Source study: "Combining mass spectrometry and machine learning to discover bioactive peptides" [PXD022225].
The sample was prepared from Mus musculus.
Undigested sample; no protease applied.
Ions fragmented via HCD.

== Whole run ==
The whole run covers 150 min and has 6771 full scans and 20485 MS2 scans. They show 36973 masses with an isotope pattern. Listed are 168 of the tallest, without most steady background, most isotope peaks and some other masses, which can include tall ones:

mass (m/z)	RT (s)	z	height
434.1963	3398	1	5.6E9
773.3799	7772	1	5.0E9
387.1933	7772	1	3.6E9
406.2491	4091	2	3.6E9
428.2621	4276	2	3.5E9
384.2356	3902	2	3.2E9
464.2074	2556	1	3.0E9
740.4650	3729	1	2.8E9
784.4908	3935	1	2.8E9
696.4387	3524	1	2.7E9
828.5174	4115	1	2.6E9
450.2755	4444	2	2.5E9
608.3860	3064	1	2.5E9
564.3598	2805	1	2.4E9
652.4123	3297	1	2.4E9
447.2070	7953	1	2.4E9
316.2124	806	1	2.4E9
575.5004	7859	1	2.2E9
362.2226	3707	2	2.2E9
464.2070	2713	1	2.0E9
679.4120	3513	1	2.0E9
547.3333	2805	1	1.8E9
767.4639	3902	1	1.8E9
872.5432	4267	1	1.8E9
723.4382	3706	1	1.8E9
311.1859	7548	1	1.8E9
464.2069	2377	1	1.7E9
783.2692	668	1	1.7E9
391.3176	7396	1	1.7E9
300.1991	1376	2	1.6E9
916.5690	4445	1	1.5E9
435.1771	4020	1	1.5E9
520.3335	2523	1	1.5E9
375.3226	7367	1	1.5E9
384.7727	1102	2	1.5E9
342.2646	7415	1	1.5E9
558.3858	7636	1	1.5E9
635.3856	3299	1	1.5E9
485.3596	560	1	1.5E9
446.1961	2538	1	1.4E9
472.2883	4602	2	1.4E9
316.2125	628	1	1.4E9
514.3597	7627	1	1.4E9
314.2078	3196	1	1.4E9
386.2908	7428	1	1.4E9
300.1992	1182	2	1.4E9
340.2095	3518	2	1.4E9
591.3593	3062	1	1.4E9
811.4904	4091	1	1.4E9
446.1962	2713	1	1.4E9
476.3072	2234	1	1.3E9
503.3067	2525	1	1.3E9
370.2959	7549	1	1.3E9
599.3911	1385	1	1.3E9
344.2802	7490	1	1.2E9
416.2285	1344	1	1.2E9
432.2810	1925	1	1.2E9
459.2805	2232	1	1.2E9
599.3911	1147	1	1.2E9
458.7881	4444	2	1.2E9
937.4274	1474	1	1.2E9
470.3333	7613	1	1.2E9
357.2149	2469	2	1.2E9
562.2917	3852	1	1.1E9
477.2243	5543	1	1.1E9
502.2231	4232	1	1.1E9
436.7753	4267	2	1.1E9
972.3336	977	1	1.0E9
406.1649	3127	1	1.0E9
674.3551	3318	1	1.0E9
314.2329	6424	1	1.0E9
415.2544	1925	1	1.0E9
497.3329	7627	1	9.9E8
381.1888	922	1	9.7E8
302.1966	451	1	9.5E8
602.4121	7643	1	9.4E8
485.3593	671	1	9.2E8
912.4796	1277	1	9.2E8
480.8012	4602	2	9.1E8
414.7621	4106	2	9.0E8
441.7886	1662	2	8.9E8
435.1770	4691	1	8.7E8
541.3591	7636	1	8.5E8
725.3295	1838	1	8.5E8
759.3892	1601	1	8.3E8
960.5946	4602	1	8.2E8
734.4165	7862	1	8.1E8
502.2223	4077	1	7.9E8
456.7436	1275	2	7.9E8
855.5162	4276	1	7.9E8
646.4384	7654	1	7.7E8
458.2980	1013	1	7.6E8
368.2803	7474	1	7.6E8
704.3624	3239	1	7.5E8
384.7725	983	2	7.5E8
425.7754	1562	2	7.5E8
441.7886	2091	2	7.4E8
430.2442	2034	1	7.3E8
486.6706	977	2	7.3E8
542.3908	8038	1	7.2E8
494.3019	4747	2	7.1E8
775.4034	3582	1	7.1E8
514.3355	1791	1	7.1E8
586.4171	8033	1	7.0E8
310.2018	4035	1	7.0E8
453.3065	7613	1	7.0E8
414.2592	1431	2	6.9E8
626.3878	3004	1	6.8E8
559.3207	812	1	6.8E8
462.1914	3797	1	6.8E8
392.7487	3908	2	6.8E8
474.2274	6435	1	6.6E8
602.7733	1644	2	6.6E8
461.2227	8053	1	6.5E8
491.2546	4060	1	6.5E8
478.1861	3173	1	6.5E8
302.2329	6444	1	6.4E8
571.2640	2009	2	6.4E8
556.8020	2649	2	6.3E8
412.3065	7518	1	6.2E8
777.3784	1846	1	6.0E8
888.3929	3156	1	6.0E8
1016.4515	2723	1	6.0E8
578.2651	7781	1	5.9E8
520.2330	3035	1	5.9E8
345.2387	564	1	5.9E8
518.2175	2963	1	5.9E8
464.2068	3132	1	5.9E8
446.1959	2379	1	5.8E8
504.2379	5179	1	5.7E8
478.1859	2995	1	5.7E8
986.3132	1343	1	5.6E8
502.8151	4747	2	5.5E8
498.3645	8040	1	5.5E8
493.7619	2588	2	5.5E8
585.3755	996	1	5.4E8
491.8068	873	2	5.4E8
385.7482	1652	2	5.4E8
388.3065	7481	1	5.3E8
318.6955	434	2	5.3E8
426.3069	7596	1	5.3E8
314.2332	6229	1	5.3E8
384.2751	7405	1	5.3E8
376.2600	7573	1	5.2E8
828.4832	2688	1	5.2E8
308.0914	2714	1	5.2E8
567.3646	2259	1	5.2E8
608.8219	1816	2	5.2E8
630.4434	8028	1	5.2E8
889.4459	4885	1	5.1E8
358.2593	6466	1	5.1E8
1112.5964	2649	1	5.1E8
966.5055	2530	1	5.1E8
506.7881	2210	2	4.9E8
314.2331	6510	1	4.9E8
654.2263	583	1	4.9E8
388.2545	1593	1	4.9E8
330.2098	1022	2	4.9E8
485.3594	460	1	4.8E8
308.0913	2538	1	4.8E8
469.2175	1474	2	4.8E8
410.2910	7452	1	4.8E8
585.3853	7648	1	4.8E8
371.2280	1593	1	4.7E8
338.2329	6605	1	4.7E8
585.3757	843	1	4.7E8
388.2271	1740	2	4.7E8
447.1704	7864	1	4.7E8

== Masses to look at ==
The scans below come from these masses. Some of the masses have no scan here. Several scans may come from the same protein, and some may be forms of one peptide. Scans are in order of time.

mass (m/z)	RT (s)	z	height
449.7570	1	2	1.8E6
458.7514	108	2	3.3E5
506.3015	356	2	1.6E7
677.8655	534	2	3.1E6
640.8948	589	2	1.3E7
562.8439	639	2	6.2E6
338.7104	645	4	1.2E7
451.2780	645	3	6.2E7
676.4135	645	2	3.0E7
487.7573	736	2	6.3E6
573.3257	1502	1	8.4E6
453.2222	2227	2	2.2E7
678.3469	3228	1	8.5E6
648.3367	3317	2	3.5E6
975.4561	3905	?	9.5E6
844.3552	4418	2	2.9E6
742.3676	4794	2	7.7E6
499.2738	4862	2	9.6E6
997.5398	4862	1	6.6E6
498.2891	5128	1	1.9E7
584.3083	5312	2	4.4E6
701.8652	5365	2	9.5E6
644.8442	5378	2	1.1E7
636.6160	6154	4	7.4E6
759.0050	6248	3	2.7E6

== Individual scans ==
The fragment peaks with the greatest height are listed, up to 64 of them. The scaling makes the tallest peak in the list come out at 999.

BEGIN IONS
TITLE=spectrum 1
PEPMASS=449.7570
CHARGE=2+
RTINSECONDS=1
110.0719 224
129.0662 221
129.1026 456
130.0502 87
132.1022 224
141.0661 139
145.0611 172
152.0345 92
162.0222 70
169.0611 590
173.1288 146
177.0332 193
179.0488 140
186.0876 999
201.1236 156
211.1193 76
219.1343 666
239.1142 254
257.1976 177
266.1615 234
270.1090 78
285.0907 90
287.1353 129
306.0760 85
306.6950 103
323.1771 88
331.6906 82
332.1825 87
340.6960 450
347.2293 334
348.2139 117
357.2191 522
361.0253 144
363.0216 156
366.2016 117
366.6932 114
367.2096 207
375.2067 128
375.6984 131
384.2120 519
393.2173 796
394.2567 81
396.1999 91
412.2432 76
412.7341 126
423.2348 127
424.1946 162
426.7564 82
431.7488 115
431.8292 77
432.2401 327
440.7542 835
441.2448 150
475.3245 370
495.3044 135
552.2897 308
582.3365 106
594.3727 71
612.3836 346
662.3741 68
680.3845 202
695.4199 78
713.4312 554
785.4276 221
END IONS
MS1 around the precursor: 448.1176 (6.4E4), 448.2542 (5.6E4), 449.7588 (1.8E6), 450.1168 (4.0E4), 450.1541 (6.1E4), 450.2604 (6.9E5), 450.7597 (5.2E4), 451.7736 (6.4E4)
Sequences that fit:
* GQTHKKSL [90%]
Protein: Glucose-6-phosphatase catalytic subunit 1 (G6pc1, P35576)
Fragment matches: 110.07: immonium H, 132.10: y(1), 169.06: b(2)-NH3, 186.09: b(2), 201.12: y(2)-H2O, 211.12: internal TH-CO, 219.13: y(2), 239.11: internal TH, 257.20: internal KK, 266.16: internal HK, 270.11: b(3)-NH3, 287.14: b(3), 306.70: y(5)²⁺, 331.69: b(6)-H2O²⁺, 332.18: b(6)-NH3²⁺, 340.70: b(6)²⁺, 347.23: y(3), 348.21: y(6)-H2O²⁺, 357.22: y(6)²⁺, 367.21: internal THK, 375.21: b(7)-H2O²⁺, 375.70: b(7)-NH3²⁺, 384.21: b(7)²⁺, 394.26: internal HKK, 396.20: a(4), 412.24: y(7)-H2O²⁺, 412.73: y(7)-NH3²⁺, 424.19: b(4), 440.75: p-H2O²⁺, 441.24: p-NH3²⁺, 475.32: y(4), 495.30: internal THKK, 552.29: b(5), 594.37: y(5)-H2O, 612.38: y(5), 662.37: b(6)-H2O, 680.38: b(6), 695.42: y(6)-H2O, 713.43: y(6)

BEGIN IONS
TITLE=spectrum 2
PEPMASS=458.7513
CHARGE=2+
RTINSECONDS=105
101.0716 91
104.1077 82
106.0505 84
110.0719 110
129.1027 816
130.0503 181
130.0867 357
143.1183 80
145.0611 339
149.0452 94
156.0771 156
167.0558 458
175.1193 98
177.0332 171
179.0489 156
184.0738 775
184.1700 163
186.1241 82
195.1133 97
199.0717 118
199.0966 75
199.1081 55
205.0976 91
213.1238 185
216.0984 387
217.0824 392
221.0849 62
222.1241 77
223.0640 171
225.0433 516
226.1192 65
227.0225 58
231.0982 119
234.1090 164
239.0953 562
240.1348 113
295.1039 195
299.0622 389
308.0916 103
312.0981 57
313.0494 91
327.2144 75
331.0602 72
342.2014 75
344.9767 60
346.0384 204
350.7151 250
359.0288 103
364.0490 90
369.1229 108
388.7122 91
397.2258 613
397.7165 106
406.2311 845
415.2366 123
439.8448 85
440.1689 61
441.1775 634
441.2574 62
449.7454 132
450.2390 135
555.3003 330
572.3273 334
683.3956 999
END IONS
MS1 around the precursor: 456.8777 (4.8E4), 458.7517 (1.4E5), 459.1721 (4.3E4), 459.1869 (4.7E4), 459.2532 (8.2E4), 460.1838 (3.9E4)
Sequences that fit:
* GLRGGGGKQS [99%]
Protein: Kinesin-1 heavy chain (Kif5b, Q61768)
Fragment matches: 101.07: immonium Q, 106.05: y(1), 143.12: a(2), 216.10: y(2)-H2O, 217.08: y(2)-NH3, 234.11: y(2), 327.21: b(3), 342.20: b(8)²⁺, 397.23: b(9)-H2O²⁺, 397.72: b(9)-NH3²⁺, 406.23: b(9)²⁺, 441.26: b(5), 449.75: p-H2O²⁺, 450.24: p-NH3²⁺, 555.30: b(7), 683.40: b(8)

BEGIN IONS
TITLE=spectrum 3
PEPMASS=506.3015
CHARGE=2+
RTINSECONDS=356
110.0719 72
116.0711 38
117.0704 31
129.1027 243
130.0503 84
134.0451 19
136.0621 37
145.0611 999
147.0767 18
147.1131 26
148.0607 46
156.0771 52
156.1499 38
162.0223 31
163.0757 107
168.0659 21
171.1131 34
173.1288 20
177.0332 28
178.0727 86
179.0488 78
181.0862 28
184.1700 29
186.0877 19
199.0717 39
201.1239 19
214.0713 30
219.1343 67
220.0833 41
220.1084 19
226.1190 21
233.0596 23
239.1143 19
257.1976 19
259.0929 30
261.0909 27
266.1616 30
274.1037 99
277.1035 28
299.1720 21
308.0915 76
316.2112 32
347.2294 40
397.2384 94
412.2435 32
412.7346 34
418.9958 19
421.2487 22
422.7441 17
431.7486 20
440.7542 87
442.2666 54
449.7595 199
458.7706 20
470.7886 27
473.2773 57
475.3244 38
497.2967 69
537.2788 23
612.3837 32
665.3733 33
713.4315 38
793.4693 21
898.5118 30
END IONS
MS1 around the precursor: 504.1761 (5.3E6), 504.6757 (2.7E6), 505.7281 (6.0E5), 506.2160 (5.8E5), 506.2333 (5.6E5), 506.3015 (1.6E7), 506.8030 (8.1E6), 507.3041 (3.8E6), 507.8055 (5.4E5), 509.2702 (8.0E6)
Relative to scan 1, this peptide measures about 113.09 Da heavier. Recurring here: scan 1's y(2), y(3), y(4), y(5) and y(6). Shifted by that mass, divided by the ion's charge: scan 1's b(2) to 299.17 (b(3) here), b(4) to 537.28 (b(5) here), b(5) to 665.37 (b(6) here), b(6) to 793.47 (b(7) here), b(6)²⁺ to 397.24 (b(7)²⁺ here).
Sequences that fit:
* LGQTHKKSL [99%]
Protein: Glucose-6-phosphatase catalytic subunit 1 (G6pc1, P35576)
Fragment matches: 110.07: immonium H, 171.11: b(2), 201.12: y(2)-H2O, 219.13: y(2), 299.17: b(3), 347.23: y(3), 397.24: b(7)²⁺, 412.24: y(7)-H2O²⁺, 412.73: y(7)-NH3²⁺, 421.25: y(7)²⁺, 431.75: b(8)-H2O²⁺, 440.75: b(8)²⁺, 449.76: y(8)²⁺, 475.32: y(4), 497.30: p-H2O²⁺, 537.28: b(5), 612.38: y(5), 665.37: b(6), 713.43: y(6), 793.47: b(7), 898.51: y(8)

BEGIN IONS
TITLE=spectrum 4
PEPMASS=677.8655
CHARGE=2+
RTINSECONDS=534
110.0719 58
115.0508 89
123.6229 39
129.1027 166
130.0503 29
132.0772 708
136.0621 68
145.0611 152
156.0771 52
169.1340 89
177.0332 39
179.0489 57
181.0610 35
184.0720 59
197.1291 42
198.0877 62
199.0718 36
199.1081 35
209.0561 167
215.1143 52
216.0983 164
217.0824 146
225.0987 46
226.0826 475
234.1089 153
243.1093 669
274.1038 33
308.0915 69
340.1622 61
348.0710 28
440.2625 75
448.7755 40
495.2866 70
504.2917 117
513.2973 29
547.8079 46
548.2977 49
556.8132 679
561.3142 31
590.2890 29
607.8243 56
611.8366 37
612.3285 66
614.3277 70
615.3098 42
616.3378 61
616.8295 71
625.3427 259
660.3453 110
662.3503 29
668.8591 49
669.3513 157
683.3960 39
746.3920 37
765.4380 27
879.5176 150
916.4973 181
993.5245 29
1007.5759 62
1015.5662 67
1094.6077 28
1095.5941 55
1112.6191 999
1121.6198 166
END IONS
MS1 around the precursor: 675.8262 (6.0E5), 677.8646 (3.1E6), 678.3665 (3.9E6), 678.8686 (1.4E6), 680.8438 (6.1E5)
Against scan 2, the neutral mass is about 438.23 Da heavier. Shared peaks include that scan's y(2). Shifted by that mass, divided by the ion's charge: that scan's b(3) to 765.44 (b(7) here), b(7) to 993.52 (b(11) here), b(8) to 1121.62 (b(12) here), b(8)²⁺ to 561.31 (b(12)²⁺ here), b(9)²⁺ to 625.34 (b(13)²⁺ here).
Sequences that fit:
* NQPVGLRGGGGKQS [99%]
Protein: Kinesin-1 heavy chain (Kif5b, Q61768)
Fragment matches: 115.05: internal GG, 169.13: internal PV-CO, 197.13: internal PV, 215.11: a(2), 216.10: y(2)-H2O, 217.08: y(2)-NH3, 225.10: b(2)-H2O, 226.08: b(2)-NH3, 234.11: y(2), 243.11: b(2), 340.16: b(3), 547.81: y(12)-H2O²⁺, 548.30: y(12)-NH3²⁺, 556.81: y(12)²⁺, 561.31: b(12)²⁺, 590.29: y(7), 611.84: y(13)-H2O²⁺, 612.33: y(13)-NH3²⁺, 616.34: b(13)-H2O²⁺, 616.83: b(13)-NH3²⁺, 625.34: b(13)²⁺, 668.86: p-H2O²⁺, 669.35: p-NH3²⁺, 746.39: y(8), 765.44: b(7), 916.50: y(10), 993.52: b(11), 1015.57: y(11), 1094.61: y(12)-H2O, 1095.59: y(12)-NH3, 1112.62: y(12), 1121.62: b(12)

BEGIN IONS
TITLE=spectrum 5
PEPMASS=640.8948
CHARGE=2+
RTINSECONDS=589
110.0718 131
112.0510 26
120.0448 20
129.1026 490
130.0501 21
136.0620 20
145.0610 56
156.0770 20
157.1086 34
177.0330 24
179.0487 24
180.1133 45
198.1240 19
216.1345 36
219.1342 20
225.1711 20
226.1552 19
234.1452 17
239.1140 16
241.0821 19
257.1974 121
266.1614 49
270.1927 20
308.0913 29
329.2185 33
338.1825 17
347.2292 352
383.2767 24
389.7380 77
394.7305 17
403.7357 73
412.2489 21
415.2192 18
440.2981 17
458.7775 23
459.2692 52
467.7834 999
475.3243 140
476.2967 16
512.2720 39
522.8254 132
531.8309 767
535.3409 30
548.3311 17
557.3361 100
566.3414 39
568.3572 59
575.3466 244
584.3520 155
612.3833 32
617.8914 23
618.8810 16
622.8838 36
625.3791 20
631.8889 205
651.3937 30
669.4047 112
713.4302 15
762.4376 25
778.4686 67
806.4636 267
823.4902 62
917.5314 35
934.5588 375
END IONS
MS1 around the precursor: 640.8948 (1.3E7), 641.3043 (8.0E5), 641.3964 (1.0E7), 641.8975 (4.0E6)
Relative to scan 3, the neutral mass is about 269.19 Da heavier. The peaks in common include that scan's y(2), y(3), y(4), y(5) and y(6). Shifted by that mass, divided by the ion's charge: that scan's b(2) to 440.30 (b(4) here), b(3) to 568.36 (b(5) here), b(5) to 806.46 (b(7) here), b(6) to 934.56 (b(8) here), b(7)²⁺ to 531.83 (b(9)²⁺ here).
Sequences that fit:
* RILGQTHKKSL [99%]
Protein: Glucose-6-phosphatase catalytic subunit 1 (G6pc1, P35576)
Fragment matches: 110.07: immonium H, 198.12: internal KS-H2O, 216.13: internal KS, 219.13: y(2), 239.11: internal TH, 257.20: internal KK, 266.16: internal HK, 270.19: b(2), 329.22: y(3)-H2O, 347.23: y(3), 383.28: b(3), 394.73: b(7)-H2O²⁺, 403.74: b(7)²⁺, 440.30: b(4), 458.78: b(8)-H2O²⁺, 459.27: b(8)-NH3²⁺, 467.78: b(8)²⁺, 475.32: y(4), 522.83: b(9)-H2O²⁺, 531.83: b(9)²⁺, 566.34: b(10)-H2O²⁺, 568.36: b(5), 575.35: b(10)²⁺, 612.38: y(5), 631.89: p-H2O²⁺, 651.39: b(6)-H2O, 669.40: b(6), 713.43: y(6), 778.47: a(7), 806.46: b(7), 917.53: b(8)-NH3, 934.56: b(8)

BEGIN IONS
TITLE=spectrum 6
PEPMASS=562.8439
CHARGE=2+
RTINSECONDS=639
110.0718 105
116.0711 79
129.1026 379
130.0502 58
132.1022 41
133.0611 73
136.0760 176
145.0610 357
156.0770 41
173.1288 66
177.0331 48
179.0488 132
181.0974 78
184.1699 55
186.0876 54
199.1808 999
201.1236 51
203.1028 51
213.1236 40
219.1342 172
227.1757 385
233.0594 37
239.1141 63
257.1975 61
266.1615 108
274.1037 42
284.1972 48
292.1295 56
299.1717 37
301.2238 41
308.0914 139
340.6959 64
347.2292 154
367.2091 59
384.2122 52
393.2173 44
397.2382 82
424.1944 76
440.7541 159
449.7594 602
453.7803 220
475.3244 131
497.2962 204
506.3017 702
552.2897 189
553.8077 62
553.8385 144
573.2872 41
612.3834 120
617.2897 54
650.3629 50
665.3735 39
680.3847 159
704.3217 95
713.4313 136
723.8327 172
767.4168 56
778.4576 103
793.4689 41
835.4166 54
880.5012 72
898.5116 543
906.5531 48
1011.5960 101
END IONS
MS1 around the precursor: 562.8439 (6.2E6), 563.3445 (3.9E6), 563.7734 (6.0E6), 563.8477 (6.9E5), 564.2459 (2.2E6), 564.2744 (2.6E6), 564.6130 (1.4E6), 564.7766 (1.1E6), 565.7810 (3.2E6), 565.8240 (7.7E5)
Against scan 3, the neutral mass is about 113.08 Da heavier. The peaks in common include that scan's y(2), y(3), y(4), y(5), y(6), y(8) and y(8)²⁺. Shifted by that mass, divided by the ion's charge: that scan's b(2) to 284.20 (b(3) here), b(5) to 650.36 (b(6) here), b(6) to 778.46 (b(7) here), b(7) to 906.55 (b(8) here), b(7)²⁺ to 453.78 (b(8)²⁺ here).
Sequences that fit:
* ILGQTHKKSL [99%]
Protein: Glucose-6-phosphatase catalytic subunit 1 (G6pc1, P35576)
Fragment matches: 110.07: immonium H, 132.10: y(1), 186.09: internal GQ, 199.18: a(2), 201.12: y(2)-H2O, 219.13: y(2), 227.18: b(2), 239.11: internal TH, 257.20: internal KK, 266.16: internal HK, 284.20: b(3), 299.17: internal LGQ, 347.23: y(3), 367.21: internal THK, 424.19: internal GQTH, 440.75: y(8)-H2O²⁺, 449.76: y(8)²⁺, 453.78: b(8)²⁺, 475.32: y(4), 497.30: b(9)²⁺, 506.30: y(9)²⁺, 553.84: p-H2O²⁺, 612.38: y(5), 650.36: b(6), 713.43: y(6), 778.46: b(7), 880.50: y(8)-H2O, 898.51: y(8), 906.55: b(8), 1011.60: y(9)

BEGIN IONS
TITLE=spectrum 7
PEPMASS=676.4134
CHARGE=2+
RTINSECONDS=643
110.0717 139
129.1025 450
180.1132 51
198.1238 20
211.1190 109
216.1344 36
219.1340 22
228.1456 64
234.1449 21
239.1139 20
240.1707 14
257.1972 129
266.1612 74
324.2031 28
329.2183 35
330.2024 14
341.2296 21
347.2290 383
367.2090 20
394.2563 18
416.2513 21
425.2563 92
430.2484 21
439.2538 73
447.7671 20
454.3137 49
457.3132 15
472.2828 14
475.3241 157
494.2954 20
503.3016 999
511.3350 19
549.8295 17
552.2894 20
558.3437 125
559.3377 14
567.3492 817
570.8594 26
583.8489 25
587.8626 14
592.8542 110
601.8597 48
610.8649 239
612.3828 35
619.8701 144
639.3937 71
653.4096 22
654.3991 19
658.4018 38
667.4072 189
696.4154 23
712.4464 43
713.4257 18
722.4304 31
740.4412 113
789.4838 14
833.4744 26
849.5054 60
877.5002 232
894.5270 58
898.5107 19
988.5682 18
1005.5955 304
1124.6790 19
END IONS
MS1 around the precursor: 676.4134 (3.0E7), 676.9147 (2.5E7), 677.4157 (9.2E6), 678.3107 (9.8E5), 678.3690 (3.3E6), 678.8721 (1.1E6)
Against scan 5, this peptide measures about 71.04 Da heavier. Shared peaks include that scan's y(2), y(3), y(4), y(5) and y(6). Shifted by that mass: scan 5's b(2) to 341.23 (b(3) here), b(3) to 454.31 (b(4) here), b(4) to 511.34 (b(5) here), b(5) to 639.39 (b(6) here), b(6) to 740.44 (b(7) here).
Sequences that fit:
* ARILGQTHKKSL [99%]
Protein: Glucose-6-phosphatase catalytic subunit 1 (G6pc1, P35576)
Fragment matches: 110.07: immonium H, 198.12: internal KS-H2O, 211.12: b(2)-NH3, 216.13: internal KS, 219.13: y(2), 228.15: b(2), 239.11: internal TH, 257.20: internal KK, 266.16: internal HK, 324.20: b(3)-NH3, 329.22: y(3)-H2O, 330.20: y(3)-NH3, 341.23: b(3), 347.23: y(3), 367.21: internal THK, 394.26: internal HKK, 430.25: b(8)-H2O²⁺, 439.25: b(8)²⁺, 454.31: b(4), 457.31: y(4)-H2O, 475.32: y(4), 494.30: b(9)-H2O²⁺, 503.30: b(9)²⁺, 511.34: b(5), 558.34: b(10)-H2O²⁺, 567.35: b(10)²⁺, 601.86: b(11)-H2O²⁺, 610.86: b(11)²⁺, 612.38: y(5), 639.39: b(6), 667.41: p-H2O²⁺, 712.45: a(7), 713.43: y(6), 722.43: b(7)-H2O, 740.44: b(7), 849.51: a(8), 877.50: b(8), 898.51: y(8), 988.57: b(9)-NH3, 1005.60: b(9), 1124.68: y(10)

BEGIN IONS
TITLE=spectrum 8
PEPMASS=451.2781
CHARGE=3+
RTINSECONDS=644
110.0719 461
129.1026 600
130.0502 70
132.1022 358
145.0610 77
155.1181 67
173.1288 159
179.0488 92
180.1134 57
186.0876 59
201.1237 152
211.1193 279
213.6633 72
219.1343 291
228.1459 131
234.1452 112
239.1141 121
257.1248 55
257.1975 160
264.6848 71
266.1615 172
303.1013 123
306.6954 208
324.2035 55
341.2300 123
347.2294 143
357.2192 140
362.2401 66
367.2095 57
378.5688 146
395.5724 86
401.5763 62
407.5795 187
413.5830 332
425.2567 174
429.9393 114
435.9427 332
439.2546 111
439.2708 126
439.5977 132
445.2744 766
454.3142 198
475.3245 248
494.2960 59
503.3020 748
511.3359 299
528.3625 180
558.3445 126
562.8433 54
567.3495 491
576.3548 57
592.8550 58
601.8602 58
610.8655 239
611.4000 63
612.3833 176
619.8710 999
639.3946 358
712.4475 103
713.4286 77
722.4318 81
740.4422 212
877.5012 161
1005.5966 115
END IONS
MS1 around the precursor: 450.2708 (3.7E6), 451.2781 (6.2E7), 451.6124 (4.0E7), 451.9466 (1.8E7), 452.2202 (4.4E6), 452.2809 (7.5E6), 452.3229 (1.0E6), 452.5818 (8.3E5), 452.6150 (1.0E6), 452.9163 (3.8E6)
Same neutral mass as scan 7, at another charge and at about the same time. Recurring here: scan 7's b(9)²⁺, b(10)²⁺, b(11)²⁺, y(2), y(3), y(4), y(5) and y(6).
Sequences that fit:
* ARILGQTHKKSL [99%]
Protein: Glucose-6-phosphatase catalytic subunit 1 (G6pc1, P35576)
Fragment matches: 110.07: immonium H, 132.10: y(1), 186.09: internal GQ, 201.12: y(2)-H2O, 211.12: b(2)-NH3, 219.13: y(2), 228.15: b(2), 239.11: internal TH, 257.20: internal KK, 266.16: internal HK, 306.70: y(5)²⁺, 324.20: b(3)-NH3, 341.23: b(3), 347.23: y(3), 357.22: y(6)²⁺, 367.21: internal THK, 439.25: b(8)²⁺, 445.27: p-H2O³⁺, 454.31: b(4), 475.32: y(4), 494.30: b(9)-H2O²⁺, 503.30: b(9)²⁺, 511.34: b(5), 558.34: b(10)-H2O²⁺, 562.84: y(10)²⁺, 567.35: b(10)²⁺, 601.86: b(11)-H2O²⁺, 610.87: b(11)²⁺, 611.40: a(6), 612.38: y(5), 639.39: b(6), 712.45: a(7), 713.43: y(6), 722.43: b(7)-H2O, 740.44: b(7), 877.50: b(8), 1005.60: b(9)

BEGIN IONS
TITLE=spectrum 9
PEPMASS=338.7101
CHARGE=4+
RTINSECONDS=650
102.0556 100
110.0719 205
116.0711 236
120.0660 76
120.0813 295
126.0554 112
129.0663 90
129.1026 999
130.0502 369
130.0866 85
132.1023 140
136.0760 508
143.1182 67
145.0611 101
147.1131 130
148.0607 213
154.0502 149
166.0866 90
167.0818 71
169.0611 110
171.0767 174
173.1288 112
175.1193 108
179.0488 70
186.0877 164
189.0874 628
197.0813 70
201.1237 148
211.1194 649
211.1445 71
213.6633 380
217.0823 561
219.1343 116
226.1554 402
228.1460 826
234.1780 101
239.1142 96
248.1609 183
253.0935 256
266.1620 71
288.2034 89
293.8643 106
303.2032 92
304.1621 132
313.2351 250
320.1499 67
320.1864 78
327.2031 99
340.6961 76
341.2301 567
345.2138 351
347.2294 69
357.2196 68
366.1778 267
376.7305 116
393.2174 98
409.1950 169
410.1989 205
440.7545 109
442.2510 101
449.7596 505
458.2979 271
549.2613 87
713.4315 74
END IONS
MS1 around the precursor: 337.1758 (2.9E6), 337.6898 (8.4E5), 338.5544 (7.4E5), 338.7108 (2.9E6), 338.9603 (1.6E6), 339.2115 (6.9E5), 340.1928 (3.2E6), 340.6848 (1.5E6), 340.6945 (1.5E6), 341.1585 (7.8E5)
Same neutral mass as scan 7, in a different charge state and at about the same time. Recurring here: that scan's b(2), b(3), y(2), y(3) and y(6).
Sequences that fit:
* ARILGQTHKKSL [99%]
Protein: Glucose-6-phosphatase catalytic subunit 1 (G6pc1, P35576)
Fragment matches: 110.07: immonium H, 132.10: y(1), 201.12: y(2)-H2O, 211.12: b(2)-NH3, 219.13: y(2), 228.15: b(2), 313.24: a(3), 341.23: b(3), 347.23: y(3), 357.22: y(6)²⁺, 440.75: y(8)-H2O²⁺, 449.76: y(8)²⁺, 458.30: y(4)-NH3, 713.43: y(6)

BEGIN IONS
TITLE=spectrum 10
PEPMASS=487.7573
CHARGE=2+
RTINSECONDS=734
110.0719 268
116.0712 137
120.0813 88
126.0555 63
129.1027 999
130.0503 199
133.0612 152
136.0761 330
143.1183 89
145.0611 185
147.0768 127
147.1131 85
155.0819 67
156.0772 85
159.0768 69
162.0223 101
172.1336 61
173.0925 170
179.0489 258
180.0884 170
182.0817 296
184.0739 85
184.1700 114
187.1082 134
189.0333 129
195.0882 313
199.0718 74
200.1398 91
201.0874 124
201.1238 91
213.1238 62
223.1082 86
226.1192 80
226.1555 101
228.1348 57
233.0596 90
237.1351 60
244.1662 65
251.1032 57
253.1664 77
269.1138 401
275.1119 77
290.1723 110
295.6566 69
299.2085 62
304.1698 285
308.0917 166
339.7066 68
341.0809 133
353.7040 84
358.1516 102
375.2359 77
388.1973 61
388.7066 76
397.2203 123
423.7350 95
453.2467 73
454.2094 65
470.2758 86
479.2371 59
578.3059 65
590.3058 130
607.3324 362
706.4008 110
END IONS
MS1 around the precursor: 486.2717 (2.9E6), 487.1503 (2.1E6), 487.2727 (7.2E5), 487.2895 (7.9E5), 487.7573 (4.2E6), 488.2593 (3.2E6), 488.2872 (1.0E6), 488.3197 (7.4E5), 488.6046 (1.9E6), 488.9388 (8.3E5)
Sequences that fit:
* KNLNHVSY [99%]
Protein: Glutamate dehydrogenase 1, mitochondrial (Glud1, P26443)
Fragment matches: 110.07: immonium H, 136.08: immonium Y, 182.08: y(1), 226.12: b(2)-NH3, 251.10: y(2)-H2O, 269.11: y(2), 295.66: b(5)-NH3²⁺, 304.17: b(5)²⁺, 353.70: b(6)²⁺, 388.71: b(7)-NH3²⁺, 397.22: b(7)²⁺, 453.25: b(4)-NH3, 470.28: b(4), 479.24: internal NLNH, 590.31: b(5)-NH3, 607.33: b(5), 706.40: b(6)

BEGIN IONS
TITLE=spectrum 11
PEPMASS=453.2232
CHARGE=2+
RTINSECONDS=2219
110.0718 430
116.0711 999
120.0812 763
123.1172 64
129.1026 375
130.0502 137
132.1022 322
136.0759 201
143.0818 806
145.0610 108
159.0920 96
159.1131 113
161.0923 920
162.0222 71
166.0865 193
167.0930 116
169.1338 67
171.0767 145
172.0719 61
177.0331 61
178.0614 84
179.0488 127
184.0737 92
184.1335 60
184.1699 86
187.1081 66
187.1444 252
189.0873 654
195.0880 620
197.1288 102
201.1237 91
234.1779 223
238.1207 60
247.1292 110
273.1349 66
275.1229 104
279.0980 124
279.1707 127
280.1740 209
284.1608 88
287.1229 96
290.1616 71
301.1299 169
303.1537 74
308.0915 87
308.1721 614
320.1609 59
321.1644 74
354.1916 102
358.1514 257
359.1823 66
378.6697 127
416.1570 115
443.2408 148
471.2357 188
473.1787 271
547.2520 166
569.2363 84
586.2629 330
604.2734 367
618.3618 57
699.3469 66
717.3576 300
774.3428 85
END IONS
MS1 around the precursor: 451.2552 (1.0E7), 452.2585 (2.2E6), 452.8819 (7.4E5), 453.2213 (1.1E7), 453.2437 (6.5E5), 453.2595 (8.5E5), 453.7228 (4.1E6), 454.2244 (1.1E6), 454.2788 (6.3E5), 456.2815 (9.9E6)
Sequences that fit:
* STIGHYDI [99%]
Protein: Glutamate dehydrogenase 1, mitochondrial (Glud1, P26443)
Fragment matches: 110.07: immonium H, 132.10: y(1), 136.08: immonium Y, 161.09: a(2), 171.08: b(2)-H2O, 189.09: b(2), 247.13: y(2), 284.16: b(3)-H2O, 308.17: internal IGH, 358.15: internal GHY, 359.18: y(6)²⁺, 378.67: b(7)-H2O²⁺, 416.16: internal HYD, 471.24: internal IGHY, 473.18: internal GHYD, 547.25: y(4), 586.26: y(5)-H2O, 604.27: y(5), 699.35: y(6)-H2O, 717.36: y(6), 774.34: b(7)

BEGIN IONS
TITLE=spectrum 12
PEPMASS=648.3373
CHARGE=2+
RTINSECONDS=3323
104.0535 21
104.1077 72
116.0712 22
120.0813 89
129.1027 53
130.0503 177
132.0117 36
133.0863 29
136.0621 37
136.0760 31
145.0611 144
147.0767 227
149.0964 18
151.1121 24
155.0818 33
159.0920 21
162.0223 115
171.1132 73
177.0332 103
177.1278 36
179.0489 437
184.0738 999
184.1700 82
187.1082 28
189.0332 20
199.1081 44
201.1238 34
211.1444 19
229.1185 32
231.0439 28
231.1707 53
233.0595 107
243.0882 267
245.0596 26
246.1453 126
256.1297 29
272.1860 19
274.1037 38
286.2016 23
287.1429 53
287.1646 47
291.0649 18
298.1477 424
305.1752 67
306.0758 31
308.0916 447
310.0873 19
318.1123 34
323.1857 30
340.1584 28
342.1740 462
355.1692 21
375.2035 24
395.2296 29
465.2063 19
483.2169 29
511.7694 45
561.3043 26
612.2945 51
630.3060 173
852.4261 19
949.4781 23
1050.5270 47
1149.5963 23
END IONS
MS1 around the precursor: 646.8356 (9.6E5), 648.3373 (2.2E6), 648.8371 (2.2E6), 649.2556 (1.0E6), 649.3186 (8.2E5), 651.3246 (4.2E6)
Sequences that fit:
* TPGFGDKTFVVQ [90%]
Protein: Glutamate dehydrogenase 1, mitochondrial (Glud1, P26443)
Fragment matches: 120.08: immonium F, 130.05: y(1)-NH3, 147.08: y(1), 171.11: a(2), 199.11: b(2), 229.12: y(2)-NH3, 246.15: y(2), 256.13: b(3), 511.77: y(9)-H2O²⁺, 1050.53: b(10), 1149.60: b(11)

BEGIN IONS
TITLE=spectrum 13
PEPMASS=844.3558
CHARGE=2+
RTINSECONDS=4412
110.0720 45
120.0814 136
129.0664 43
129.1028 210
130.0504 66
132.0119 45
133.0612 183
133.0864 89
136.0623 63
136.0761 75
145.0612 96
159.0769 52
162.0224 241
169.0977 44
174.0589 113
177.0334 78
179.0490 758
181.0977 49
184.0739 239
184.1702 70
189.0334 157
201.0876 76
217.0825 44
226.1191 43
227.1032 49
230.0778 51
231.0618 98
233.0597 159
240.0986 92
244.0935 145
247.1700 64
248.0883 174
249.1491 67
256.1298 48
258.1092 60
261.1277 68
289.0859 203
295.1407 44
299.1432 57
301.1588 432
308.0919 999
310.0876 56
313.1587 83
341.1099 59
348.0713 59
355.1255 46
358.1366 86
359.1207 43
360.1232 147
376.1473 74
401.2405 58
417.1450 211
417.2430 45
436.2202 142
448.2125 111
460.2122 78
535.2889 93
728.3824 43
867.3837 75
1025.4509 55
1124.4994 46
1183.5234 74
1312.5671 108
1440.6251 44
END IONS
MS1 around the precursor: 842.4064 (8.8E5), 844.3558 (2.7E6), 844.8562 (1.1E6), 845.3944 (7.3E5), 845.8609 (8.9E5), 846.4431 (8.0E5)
Sequences that fit:
* (ac)-MDAGFFRGTSAEQDN [99%]
Protein: Serine/arginine repetitive matrix protein 1 (Srrm1, Q52KI8)
Fragment matches: 120.08: immonium F, 133.06: y(1), 174.06: b(1), 230.08: y(2)-H2O, 231.06: y(2)-NH3, 244.09: internal DAG, 248.09: y(2), 289.09: b(2), 358.14: y(3)-H2O, 359.12: y(3)-NH3, 360.12: b(3), 376.15: y(3), 417.15: b(4), 867.38: b(7), 1025.45: b(9), 1124.50: y(10), 1183.52: b(11), 1312.57: b(12), 1440.63: b(13)

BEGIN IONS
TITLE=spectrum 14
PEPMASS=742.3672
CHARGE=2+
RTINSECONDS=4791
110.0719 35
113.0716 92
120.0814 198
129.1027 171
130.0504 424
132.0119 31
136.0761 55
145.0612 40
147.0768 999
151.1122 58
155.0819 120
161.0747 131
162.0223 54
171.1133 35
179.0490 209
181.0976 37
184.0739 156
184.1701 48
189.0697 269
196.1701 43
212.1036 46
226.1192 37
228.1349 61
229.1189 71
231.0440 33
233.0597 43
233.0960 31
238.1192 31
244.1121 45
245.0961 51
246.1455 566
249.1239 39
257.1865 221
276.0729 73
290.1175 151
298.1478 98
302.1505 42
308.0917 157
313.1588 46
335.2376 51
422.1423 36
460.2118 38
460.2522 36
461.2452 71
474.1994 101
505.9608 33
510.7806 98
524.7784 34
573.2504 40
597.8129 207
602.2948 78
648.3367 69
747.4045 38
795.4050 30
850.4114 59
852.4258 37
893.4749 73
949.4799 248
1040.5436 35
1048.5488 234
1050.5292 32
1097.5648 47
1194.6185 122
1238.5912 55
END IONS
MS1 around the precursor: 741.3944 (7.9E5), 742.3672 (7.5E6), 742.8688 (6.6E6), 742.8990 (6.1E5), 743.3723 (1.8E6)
Compared with scan 12, the neutral mass is about 188.06 Da heavier. The peaks in common include scan 12's y(1) and y(2). Shifted by that mass: scan 12's b(10) to 1238.59 (b(12) here).
Sequences that fit:
* GMTPGFGDKTFVVQ [99%]
Protein: Glutamate dehydrogenase 1, mitochondrial (Glud1, P26443)
Fragment matches: 120.08: immonium F, 130.05: y(1)-NH3, 147.08: y(1), 155.08: internal PG, 161.07: a(2), 189.07: b(2), 228.13: y(2)-H2O, 229.12: y(2)-NH3, 233.10: internal MT, 246.15: y(2), 249.12: internal TF, 290.12: b(3), 302.15: internal PGF, 474.20: internal PGFGD, 573.25: b(6)-H2O, 597.81: y(11)²⁺, 602.29: internal PGFGDK, 648.34: y(12)²⁺, 893.47: y(8), 1040.54: y(9), 1097.56: y(10), 1194.62: y(11), 1238.59: b(12)

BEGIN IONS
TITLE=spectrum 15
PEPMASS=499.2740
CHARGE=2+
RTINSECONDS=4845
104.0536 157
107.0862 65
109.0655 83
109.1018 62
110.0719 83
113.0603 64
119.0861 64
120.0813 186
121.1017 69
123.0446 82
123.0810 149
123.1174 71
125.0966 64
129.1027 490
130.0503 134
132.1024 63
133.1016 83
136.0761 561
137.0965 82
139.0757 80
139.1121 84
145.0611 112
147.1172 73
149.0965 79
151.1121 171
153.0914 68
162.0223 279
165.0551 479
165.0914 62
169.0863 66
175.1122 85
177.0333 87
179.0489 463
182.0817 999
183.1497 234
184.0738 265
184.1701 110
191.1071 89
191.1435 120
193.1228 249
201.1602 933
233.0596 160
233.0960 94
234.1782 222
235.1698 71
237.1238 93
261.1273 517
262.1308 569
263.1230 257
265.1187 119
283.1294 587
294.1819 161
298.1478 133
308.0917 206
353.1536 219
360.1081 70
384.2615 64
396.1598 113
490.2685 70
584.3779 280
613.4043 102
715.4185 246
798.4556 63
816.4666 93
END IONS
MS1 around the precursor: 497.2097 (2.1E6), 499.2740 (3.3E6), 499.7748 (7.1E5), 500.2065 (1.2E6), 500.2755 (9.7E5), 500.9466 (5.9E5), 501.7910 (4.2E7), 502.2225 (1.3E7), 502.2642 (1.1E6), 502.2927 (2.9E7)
Sequences that fit:
* KALASLMTY [99%]
Protein: Glutamate dehydrogenase 1, mitochondrial (Glud1, P26443)
Fragment matches: 104.05: immonium M, 136.08: immonium Y, 182.08: y(1), 265.12: y(2)-H2O, 283.13: y(2), 384.26: b(4), 396.16: y(3)-H2O, 490.27: p-H2O²⁺, 584.38: b(6), 715.42: b(7), 798.46: b(8)-H2O, 816.47: b(8)

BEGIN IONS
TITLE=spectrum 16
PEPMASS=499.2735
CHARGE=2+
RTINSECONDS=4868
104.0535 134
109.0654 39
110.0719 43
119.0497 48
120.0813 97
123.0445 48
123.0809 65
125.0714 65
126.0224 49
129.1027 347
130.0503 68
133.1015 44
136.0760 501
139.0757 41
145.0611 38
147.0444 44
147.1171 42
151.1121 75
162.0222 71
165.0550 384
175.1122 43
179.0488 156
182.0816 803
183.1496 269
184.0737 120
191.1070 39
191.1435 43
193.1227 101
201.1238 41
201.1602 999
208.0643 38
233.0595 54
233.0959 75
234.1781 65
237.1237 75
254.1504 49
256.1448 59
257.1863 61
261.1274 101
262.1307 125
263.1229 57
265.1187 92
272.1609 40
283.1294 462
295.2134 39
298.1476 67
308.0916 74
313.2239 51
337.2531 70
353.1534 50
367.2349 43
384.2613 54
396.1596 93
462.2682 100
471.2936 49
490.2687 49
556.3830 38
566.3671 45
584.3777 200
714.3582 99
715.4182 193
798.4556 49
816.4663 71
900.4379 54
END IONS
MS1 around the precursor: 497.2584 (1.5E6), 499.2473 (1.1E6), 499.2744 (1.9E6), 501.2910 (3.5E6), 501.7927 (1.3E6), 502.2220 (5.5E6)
The same precursor as scan 15 and at about the same time. Recurring here: that scan's b(4), b(6), b(7), b(8), y(1) and y(2).
Sequences that fit:
* KALASLMTY [99%]
Protein: Glutamate dehydrogenase 1, mitochondrial (Glud1, P26443)
Fragment matches: 104.05: immonium M, 136.08: immonium Y, 182.08: y(1), 254.15: internal LAS-H2O, 265.12: y(2)-H2O, 272.16: internal LAS, 283.13: y(2), 295.21: b(3)-H2O, 313.22: b(3), 367.23: b(4)-NH3, 384.26: b(4), 396.16: y(3)-H2O, 471.29: b(5), 490.27: p-H2O²⁺, 556.38: a(6), 566.37: b(6)-H2O, 584.38: b(6), 715.42: b(7), 798.46: b(8)-H2O, 816.47: b(8)

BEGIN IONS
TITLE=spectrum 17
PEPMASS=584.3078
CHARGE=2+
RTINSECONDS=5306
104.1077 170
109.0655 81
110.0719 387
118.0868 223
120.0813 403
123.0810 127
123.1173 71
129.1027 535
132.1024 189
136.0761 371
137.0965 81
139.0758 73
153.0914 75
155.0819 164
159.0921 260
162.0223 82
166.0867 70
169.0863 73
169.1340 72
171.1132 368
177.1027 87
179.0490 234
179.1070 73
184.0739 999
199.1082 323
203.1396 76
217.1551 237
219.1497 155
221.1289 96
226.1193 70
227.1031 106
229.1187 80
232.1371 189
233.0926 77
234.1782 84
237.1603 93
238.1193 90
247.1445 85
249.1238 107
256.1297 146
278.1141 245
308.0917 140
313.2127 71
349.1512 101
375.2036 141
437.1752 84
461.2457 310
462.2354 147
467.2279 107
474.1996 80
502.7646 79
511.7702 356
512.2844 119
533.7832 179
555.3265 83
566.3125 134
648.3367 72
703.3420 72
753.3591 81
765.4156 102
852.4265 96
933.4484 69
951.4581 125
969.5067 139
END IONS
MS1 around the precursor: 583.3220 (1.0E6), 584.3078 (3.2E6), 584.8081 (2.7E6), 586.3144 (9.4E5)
Compared with scan 12, this peptide measures about 128.06 Da lighter. Shared peaks include scan 12's b(2) and b(3). Shifted by that mass: scan 12's y(2) to 118.09 (y(1) here).
Sequences that fit:
* TPGFGDKTFVV [99%]
Protein: Glutamate dehydrogenase 1, mitochondrial (Glud1, P26443)
Fragment matches: 118.09: y(1), 120.08: immonium F, 171.11: a(2), 199.11: b(2), 217.16: y(2), 238.12: b(3)-H2O, 256.13: b(3), 467.23: b(9)-H2O²⁺, 474.20: internal PGFGD, 533.78: y(10)²⁺, 703.34: b(7), 765.42: y(7), 933.45: b(9)-H2O, 951.46: b(9), 969.51: y(9)

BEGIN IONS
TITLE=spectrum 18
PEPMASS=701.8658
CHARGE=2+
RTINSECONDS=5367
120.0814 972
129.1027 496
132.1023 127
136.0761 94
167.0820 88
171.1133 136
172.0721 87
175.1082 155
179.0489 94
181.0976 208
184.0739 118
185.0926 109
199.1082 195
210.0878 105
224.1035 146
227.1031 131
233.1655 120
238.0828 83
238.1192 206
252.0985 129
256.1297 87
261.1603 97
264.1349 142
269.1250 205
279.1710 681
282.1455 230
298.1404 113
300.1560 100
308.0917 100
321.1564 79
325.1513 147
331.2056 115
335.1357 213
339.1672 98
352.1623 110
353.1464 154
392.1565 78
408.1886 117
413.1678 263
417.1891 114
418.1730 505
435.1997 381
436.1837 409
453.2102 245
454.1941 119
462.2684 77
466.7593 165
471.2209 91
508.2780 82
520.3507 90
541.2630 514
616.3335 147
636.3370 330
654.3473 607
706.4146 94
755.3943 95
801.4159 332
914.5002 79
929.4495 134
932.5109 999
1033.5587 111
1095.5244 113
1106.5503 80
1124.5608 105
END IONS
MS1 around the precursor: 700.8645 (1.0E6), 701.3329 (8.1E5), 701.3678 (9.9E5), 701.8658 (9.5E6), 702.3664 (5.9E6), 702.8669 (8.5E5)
Sequences that fit:
* NGPTTPEADKIFL [99%]
Protein: Glutamate dehydrogenase 1, mitochondrial (Glud1, P26443)
Fragment matches: 120.08: immonium F, 132.10: y(1), 171.11: internal PT-CO, 172.07: b(2), 181.10: internal PT-H2O, 199.11: internal PT, 227.10: internal PE, 238.12: internal GPT-H2O, 252.10: b(3)-NH3, 256.13: internal GPT, 261.16: y(2)-H2O, 269.13: b(3), 279.17: y(2), 282.15: internal PTT-H2O, 298.14: internal PEA, 300.16: internal PTT, 352.16: b(4)-H2O, 353.15: b(4)-NH3, 413.17: internal PEAD, 453.21: b(5)-H2O, 454.19: b(5)-NH3, 466.76: y(8)²⁺, 471.22: b(5), 508.28: y(9)-H2O²⁺, 520.35: y(4), 541.26: internal PEADK, 616.33: y(11)²⁺, 636.34: y(12)-NH3²⁺, 654.35: internal PEADKI, 706.41: y(6), 914.50: y(8)-H2O, 932.51: y(8), 1033.56: y(9), 1106.55: b(11)-H2O, 1124.56: b(11)

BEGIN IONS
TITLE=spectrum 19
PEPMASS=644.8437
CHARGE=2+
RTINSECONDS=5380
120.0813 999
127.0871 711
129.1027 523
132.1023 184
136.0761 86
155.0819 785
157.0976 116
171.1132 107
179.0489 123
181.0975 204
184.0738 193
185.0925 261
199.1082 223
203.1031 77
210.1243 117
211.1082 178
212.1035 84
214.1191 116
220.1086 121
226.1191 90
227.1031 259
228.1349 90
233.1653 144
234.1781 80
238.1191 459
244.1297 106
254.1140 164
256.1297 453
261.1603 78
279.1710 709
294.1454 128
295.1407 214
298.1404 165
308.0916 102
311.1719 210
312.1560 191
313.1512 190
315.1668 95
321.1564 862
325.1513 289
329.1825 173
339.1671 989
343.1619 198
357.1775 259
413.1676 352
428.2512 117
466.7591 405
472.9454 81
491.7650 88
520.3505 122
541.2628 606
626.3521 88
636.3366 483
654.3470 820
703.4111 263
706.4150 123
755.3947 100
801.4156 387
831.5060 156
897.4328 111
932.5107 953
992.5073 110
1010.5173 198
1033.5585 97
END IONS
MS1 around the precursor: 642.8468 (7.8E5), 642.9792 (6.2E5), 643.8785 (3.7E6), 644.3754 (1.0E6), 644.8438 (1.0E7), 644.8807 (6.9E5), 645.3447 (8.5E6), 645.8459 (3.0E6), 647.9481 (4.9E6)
Against scan 18, this peptide measures about 114.04 Da lighter. The peaks in common include scan 18's y(1), y(2), y(4), y(6), y(8), y(8)²⁺ and y(9). Shifted by that mass: scan 18's b(3) to 155.08 (b(2) here), b(5) to 357.18 (b(4) here), b(11) to 1010.52 (b(10) here).
Sequences that fit:
* GPTTPEADKIFL [99%]
Protein: Glutamate dehydrogenase 1, mitochondrial (Glud1, P26443)
Fragment matches: 120.08: immonium F, 127.09: a(2), 132.10: y(1), 155.08: b(2), 171.11: internal PT-CO, 181.10: internal PT-H2O, 185.09: internal TT-H2O, 199.11: internal PT, 203.10: internal TT, 227.10: internal PE, 228.13: a(3), 238.12: b(3)-H2O, 244.13: internal DK, 256.13: b(3), 261.16: y(2)-H2O, 279.17: y(2), 298.14: internal PEA, 315.17: internal ADK, 329.18: a(4), 339.17: b(4)-H2O, 357.18: b(4), 413.17: internal PEAD, 428.25: internal ADKI, 466.76: y(8)²⁺, 520.35: y(4), 541.26: internal PEADK, 636.34: p-NH3²⁺, 654.35: internal PEADKI, 706.42: y(6), 897.43: b(9), 932.51: y(8), 992.51: b(10)-H2O, 1010.52: b(10), 1033.56: y(9)

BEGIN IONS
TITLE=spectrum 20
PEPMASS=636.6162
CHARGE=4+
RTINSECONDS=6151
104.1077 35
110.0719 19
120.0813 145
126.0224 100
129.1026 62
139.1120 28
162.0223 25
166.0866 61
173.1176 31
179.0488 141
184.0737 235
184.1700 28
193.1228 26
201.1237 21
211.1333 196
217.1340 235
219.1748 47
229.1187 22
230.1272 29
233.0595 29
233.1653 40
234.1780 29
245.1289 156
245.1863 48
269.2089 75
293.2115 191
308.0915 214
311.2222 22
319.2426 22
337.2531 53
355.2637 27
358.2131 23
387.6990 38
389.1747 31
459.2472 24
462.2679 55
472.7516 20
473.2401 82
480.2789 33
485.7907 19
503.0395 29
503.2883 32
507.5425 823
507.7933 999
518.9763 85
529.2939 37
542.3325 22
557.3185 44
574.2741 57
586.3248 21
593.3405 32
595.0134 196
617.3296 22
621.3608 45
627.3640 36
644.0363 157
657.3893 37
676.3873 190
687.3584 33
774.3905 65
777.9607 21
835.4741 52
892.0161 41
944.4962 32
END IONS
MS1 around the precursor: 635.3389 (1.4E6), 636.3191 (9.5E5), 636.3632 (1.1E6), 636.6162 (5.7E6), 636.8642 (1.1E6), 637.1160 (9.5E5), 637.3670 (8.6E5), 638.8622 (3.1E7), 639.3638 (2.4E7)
Sequences that fit:
* ALDHLHSLGIIYRDLKPENILL [60%]
* none of these [40%]
Protein: Ribosomal protein S6 kinase alpha-3 (Rps6ka3, P18654), if the peptide is right
Fragment matches: 110.07: immonium H, 245.19: y(2), 387.70: b(7)²⁺, 472.75: b(9)²⁺, 529.29: b(10)²⁺, 687.36: b(6), 774.39: b(7), 944.50: b(9)

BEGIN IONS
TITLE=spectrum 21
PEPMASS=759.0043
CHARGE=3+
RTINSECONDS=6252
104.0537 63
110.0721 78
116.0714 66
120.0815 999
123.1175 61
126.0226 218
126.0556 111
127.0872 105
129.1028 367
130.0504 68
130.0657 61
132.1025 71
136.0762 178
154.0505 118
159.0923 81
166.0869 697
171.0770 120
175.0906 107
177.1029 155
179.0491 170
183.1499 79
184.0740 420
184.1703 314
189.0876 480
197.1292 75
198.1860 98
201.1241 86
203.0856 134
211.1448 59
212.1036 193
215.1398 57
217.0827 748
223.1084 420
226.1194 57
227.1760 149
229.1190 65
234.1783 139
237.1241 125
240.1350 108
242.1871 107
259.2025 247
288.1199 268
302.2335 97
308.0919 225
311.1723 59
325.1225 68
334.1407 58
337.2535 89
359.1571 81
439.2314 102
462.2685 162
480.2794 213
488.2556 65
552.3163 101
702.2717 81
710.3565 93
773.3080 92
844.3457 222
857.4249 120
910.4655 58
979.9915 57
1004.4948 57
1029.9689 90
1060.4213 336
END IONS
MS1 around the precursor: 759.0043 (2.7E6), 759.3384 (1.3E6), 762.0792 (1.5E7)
Sequences that fit:
* SEAAADREDDPNFFKMVEGF [90%]
Protein: Glutamate dehydrogenase 1, mitochondrial (Glud1, P26443)
Fragment matches: 104.05: immonium M, 120.08: immonium F, 166.09: y(1), 189.09: a(2), 201.12: internal VE-CO, 212.10: internal PN, 217.08: b(2), 223.11: y(2), 229.12: internal VE, 288.12: b(3), 334.14: y(3)-H2O, 359.16: b(4), 488.26: internal KMVE, 710.36: y(6), 857.42: y(7), 1004.49: y(8), 1029.97: y(18)²⁺, 1060.42: b(10)

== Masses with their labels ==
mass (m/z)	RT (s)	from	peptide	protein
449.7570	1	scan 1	GQTHKKSL	G6pc1
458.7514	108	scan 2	GLRGGGGKQS	Kif5b
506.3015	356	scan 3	LGQTHKKSL	G6pc1
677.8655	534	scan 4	NQPVGLRGGGGKQS	Kif5b
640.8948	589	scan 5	RILGQTHKKSL	G6pc1
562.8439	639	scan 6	ILGQTHKKSL	G6pc1
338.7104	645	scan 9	ARILGQTHKKSL	G6pc1
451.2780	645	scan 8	ARILGQTHKKSL	G6pc1
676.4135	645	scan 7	ARILGQTHKKSL	G6pc1
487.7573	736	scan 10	KNLNHVSY	Glud1
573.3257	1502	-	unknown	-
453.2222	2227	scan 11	STIGHYDI	Glud1
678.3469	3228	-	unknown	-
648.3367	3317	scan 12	TPGFGDKTFVVQ	Glud1
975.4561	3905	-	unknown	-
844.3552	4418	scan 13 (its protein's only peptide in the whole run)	(ac)-MDAGFFRGTSAEQDN	Srrm1 (rests on one peptide)
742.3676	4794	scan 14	GMTPGFGDKTFVVQ	Glud1
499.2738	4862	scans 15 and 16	KALASLMTY	Glud1
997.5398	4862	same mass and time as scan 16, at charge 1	KALASLMTY	Glud1
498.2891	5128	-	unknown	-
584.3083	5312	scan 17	TPGFGDKTFVV	Glud1
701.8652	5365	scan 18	NGPTTPEADKIFL	Glud1
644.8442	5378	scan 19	GPTTPEADKIFL	Glud1
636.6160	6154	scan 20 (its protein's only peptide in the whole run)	ALDHLHSLGIIYRDLKPENILL (uncertain)	Rps6ka3, if the peptide is right (rests on one peptide)
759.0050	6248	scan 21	SEAAADREDDPNFFKMVEGF	Glud1

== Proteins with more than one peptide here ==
- Scans 1, 3, 5, 6, 7, 8 and 9: 5 peptides of Glucose-6-phosphatase catalytic subunit 1 (G6pc1, P35576). These scans cover residues 346-357 of its 357 residues.
- Scans 2 and 4: 2 peptides of Kinesin-1 heavy chain (Kif5b, Q61768). These scans cover residues 950-963 of its 963 residues.
- Scans 10, 11, 12, 14, 15, 16, 17, 18, 19 and 21: 9 peptides of Glutamate dehydrogenase 1, mitochondrial (Glud1, P26443). These scans cover residues 54-73, 162-170, 242-249, 294-307, 406-418 and 444-451 of its 558 residues.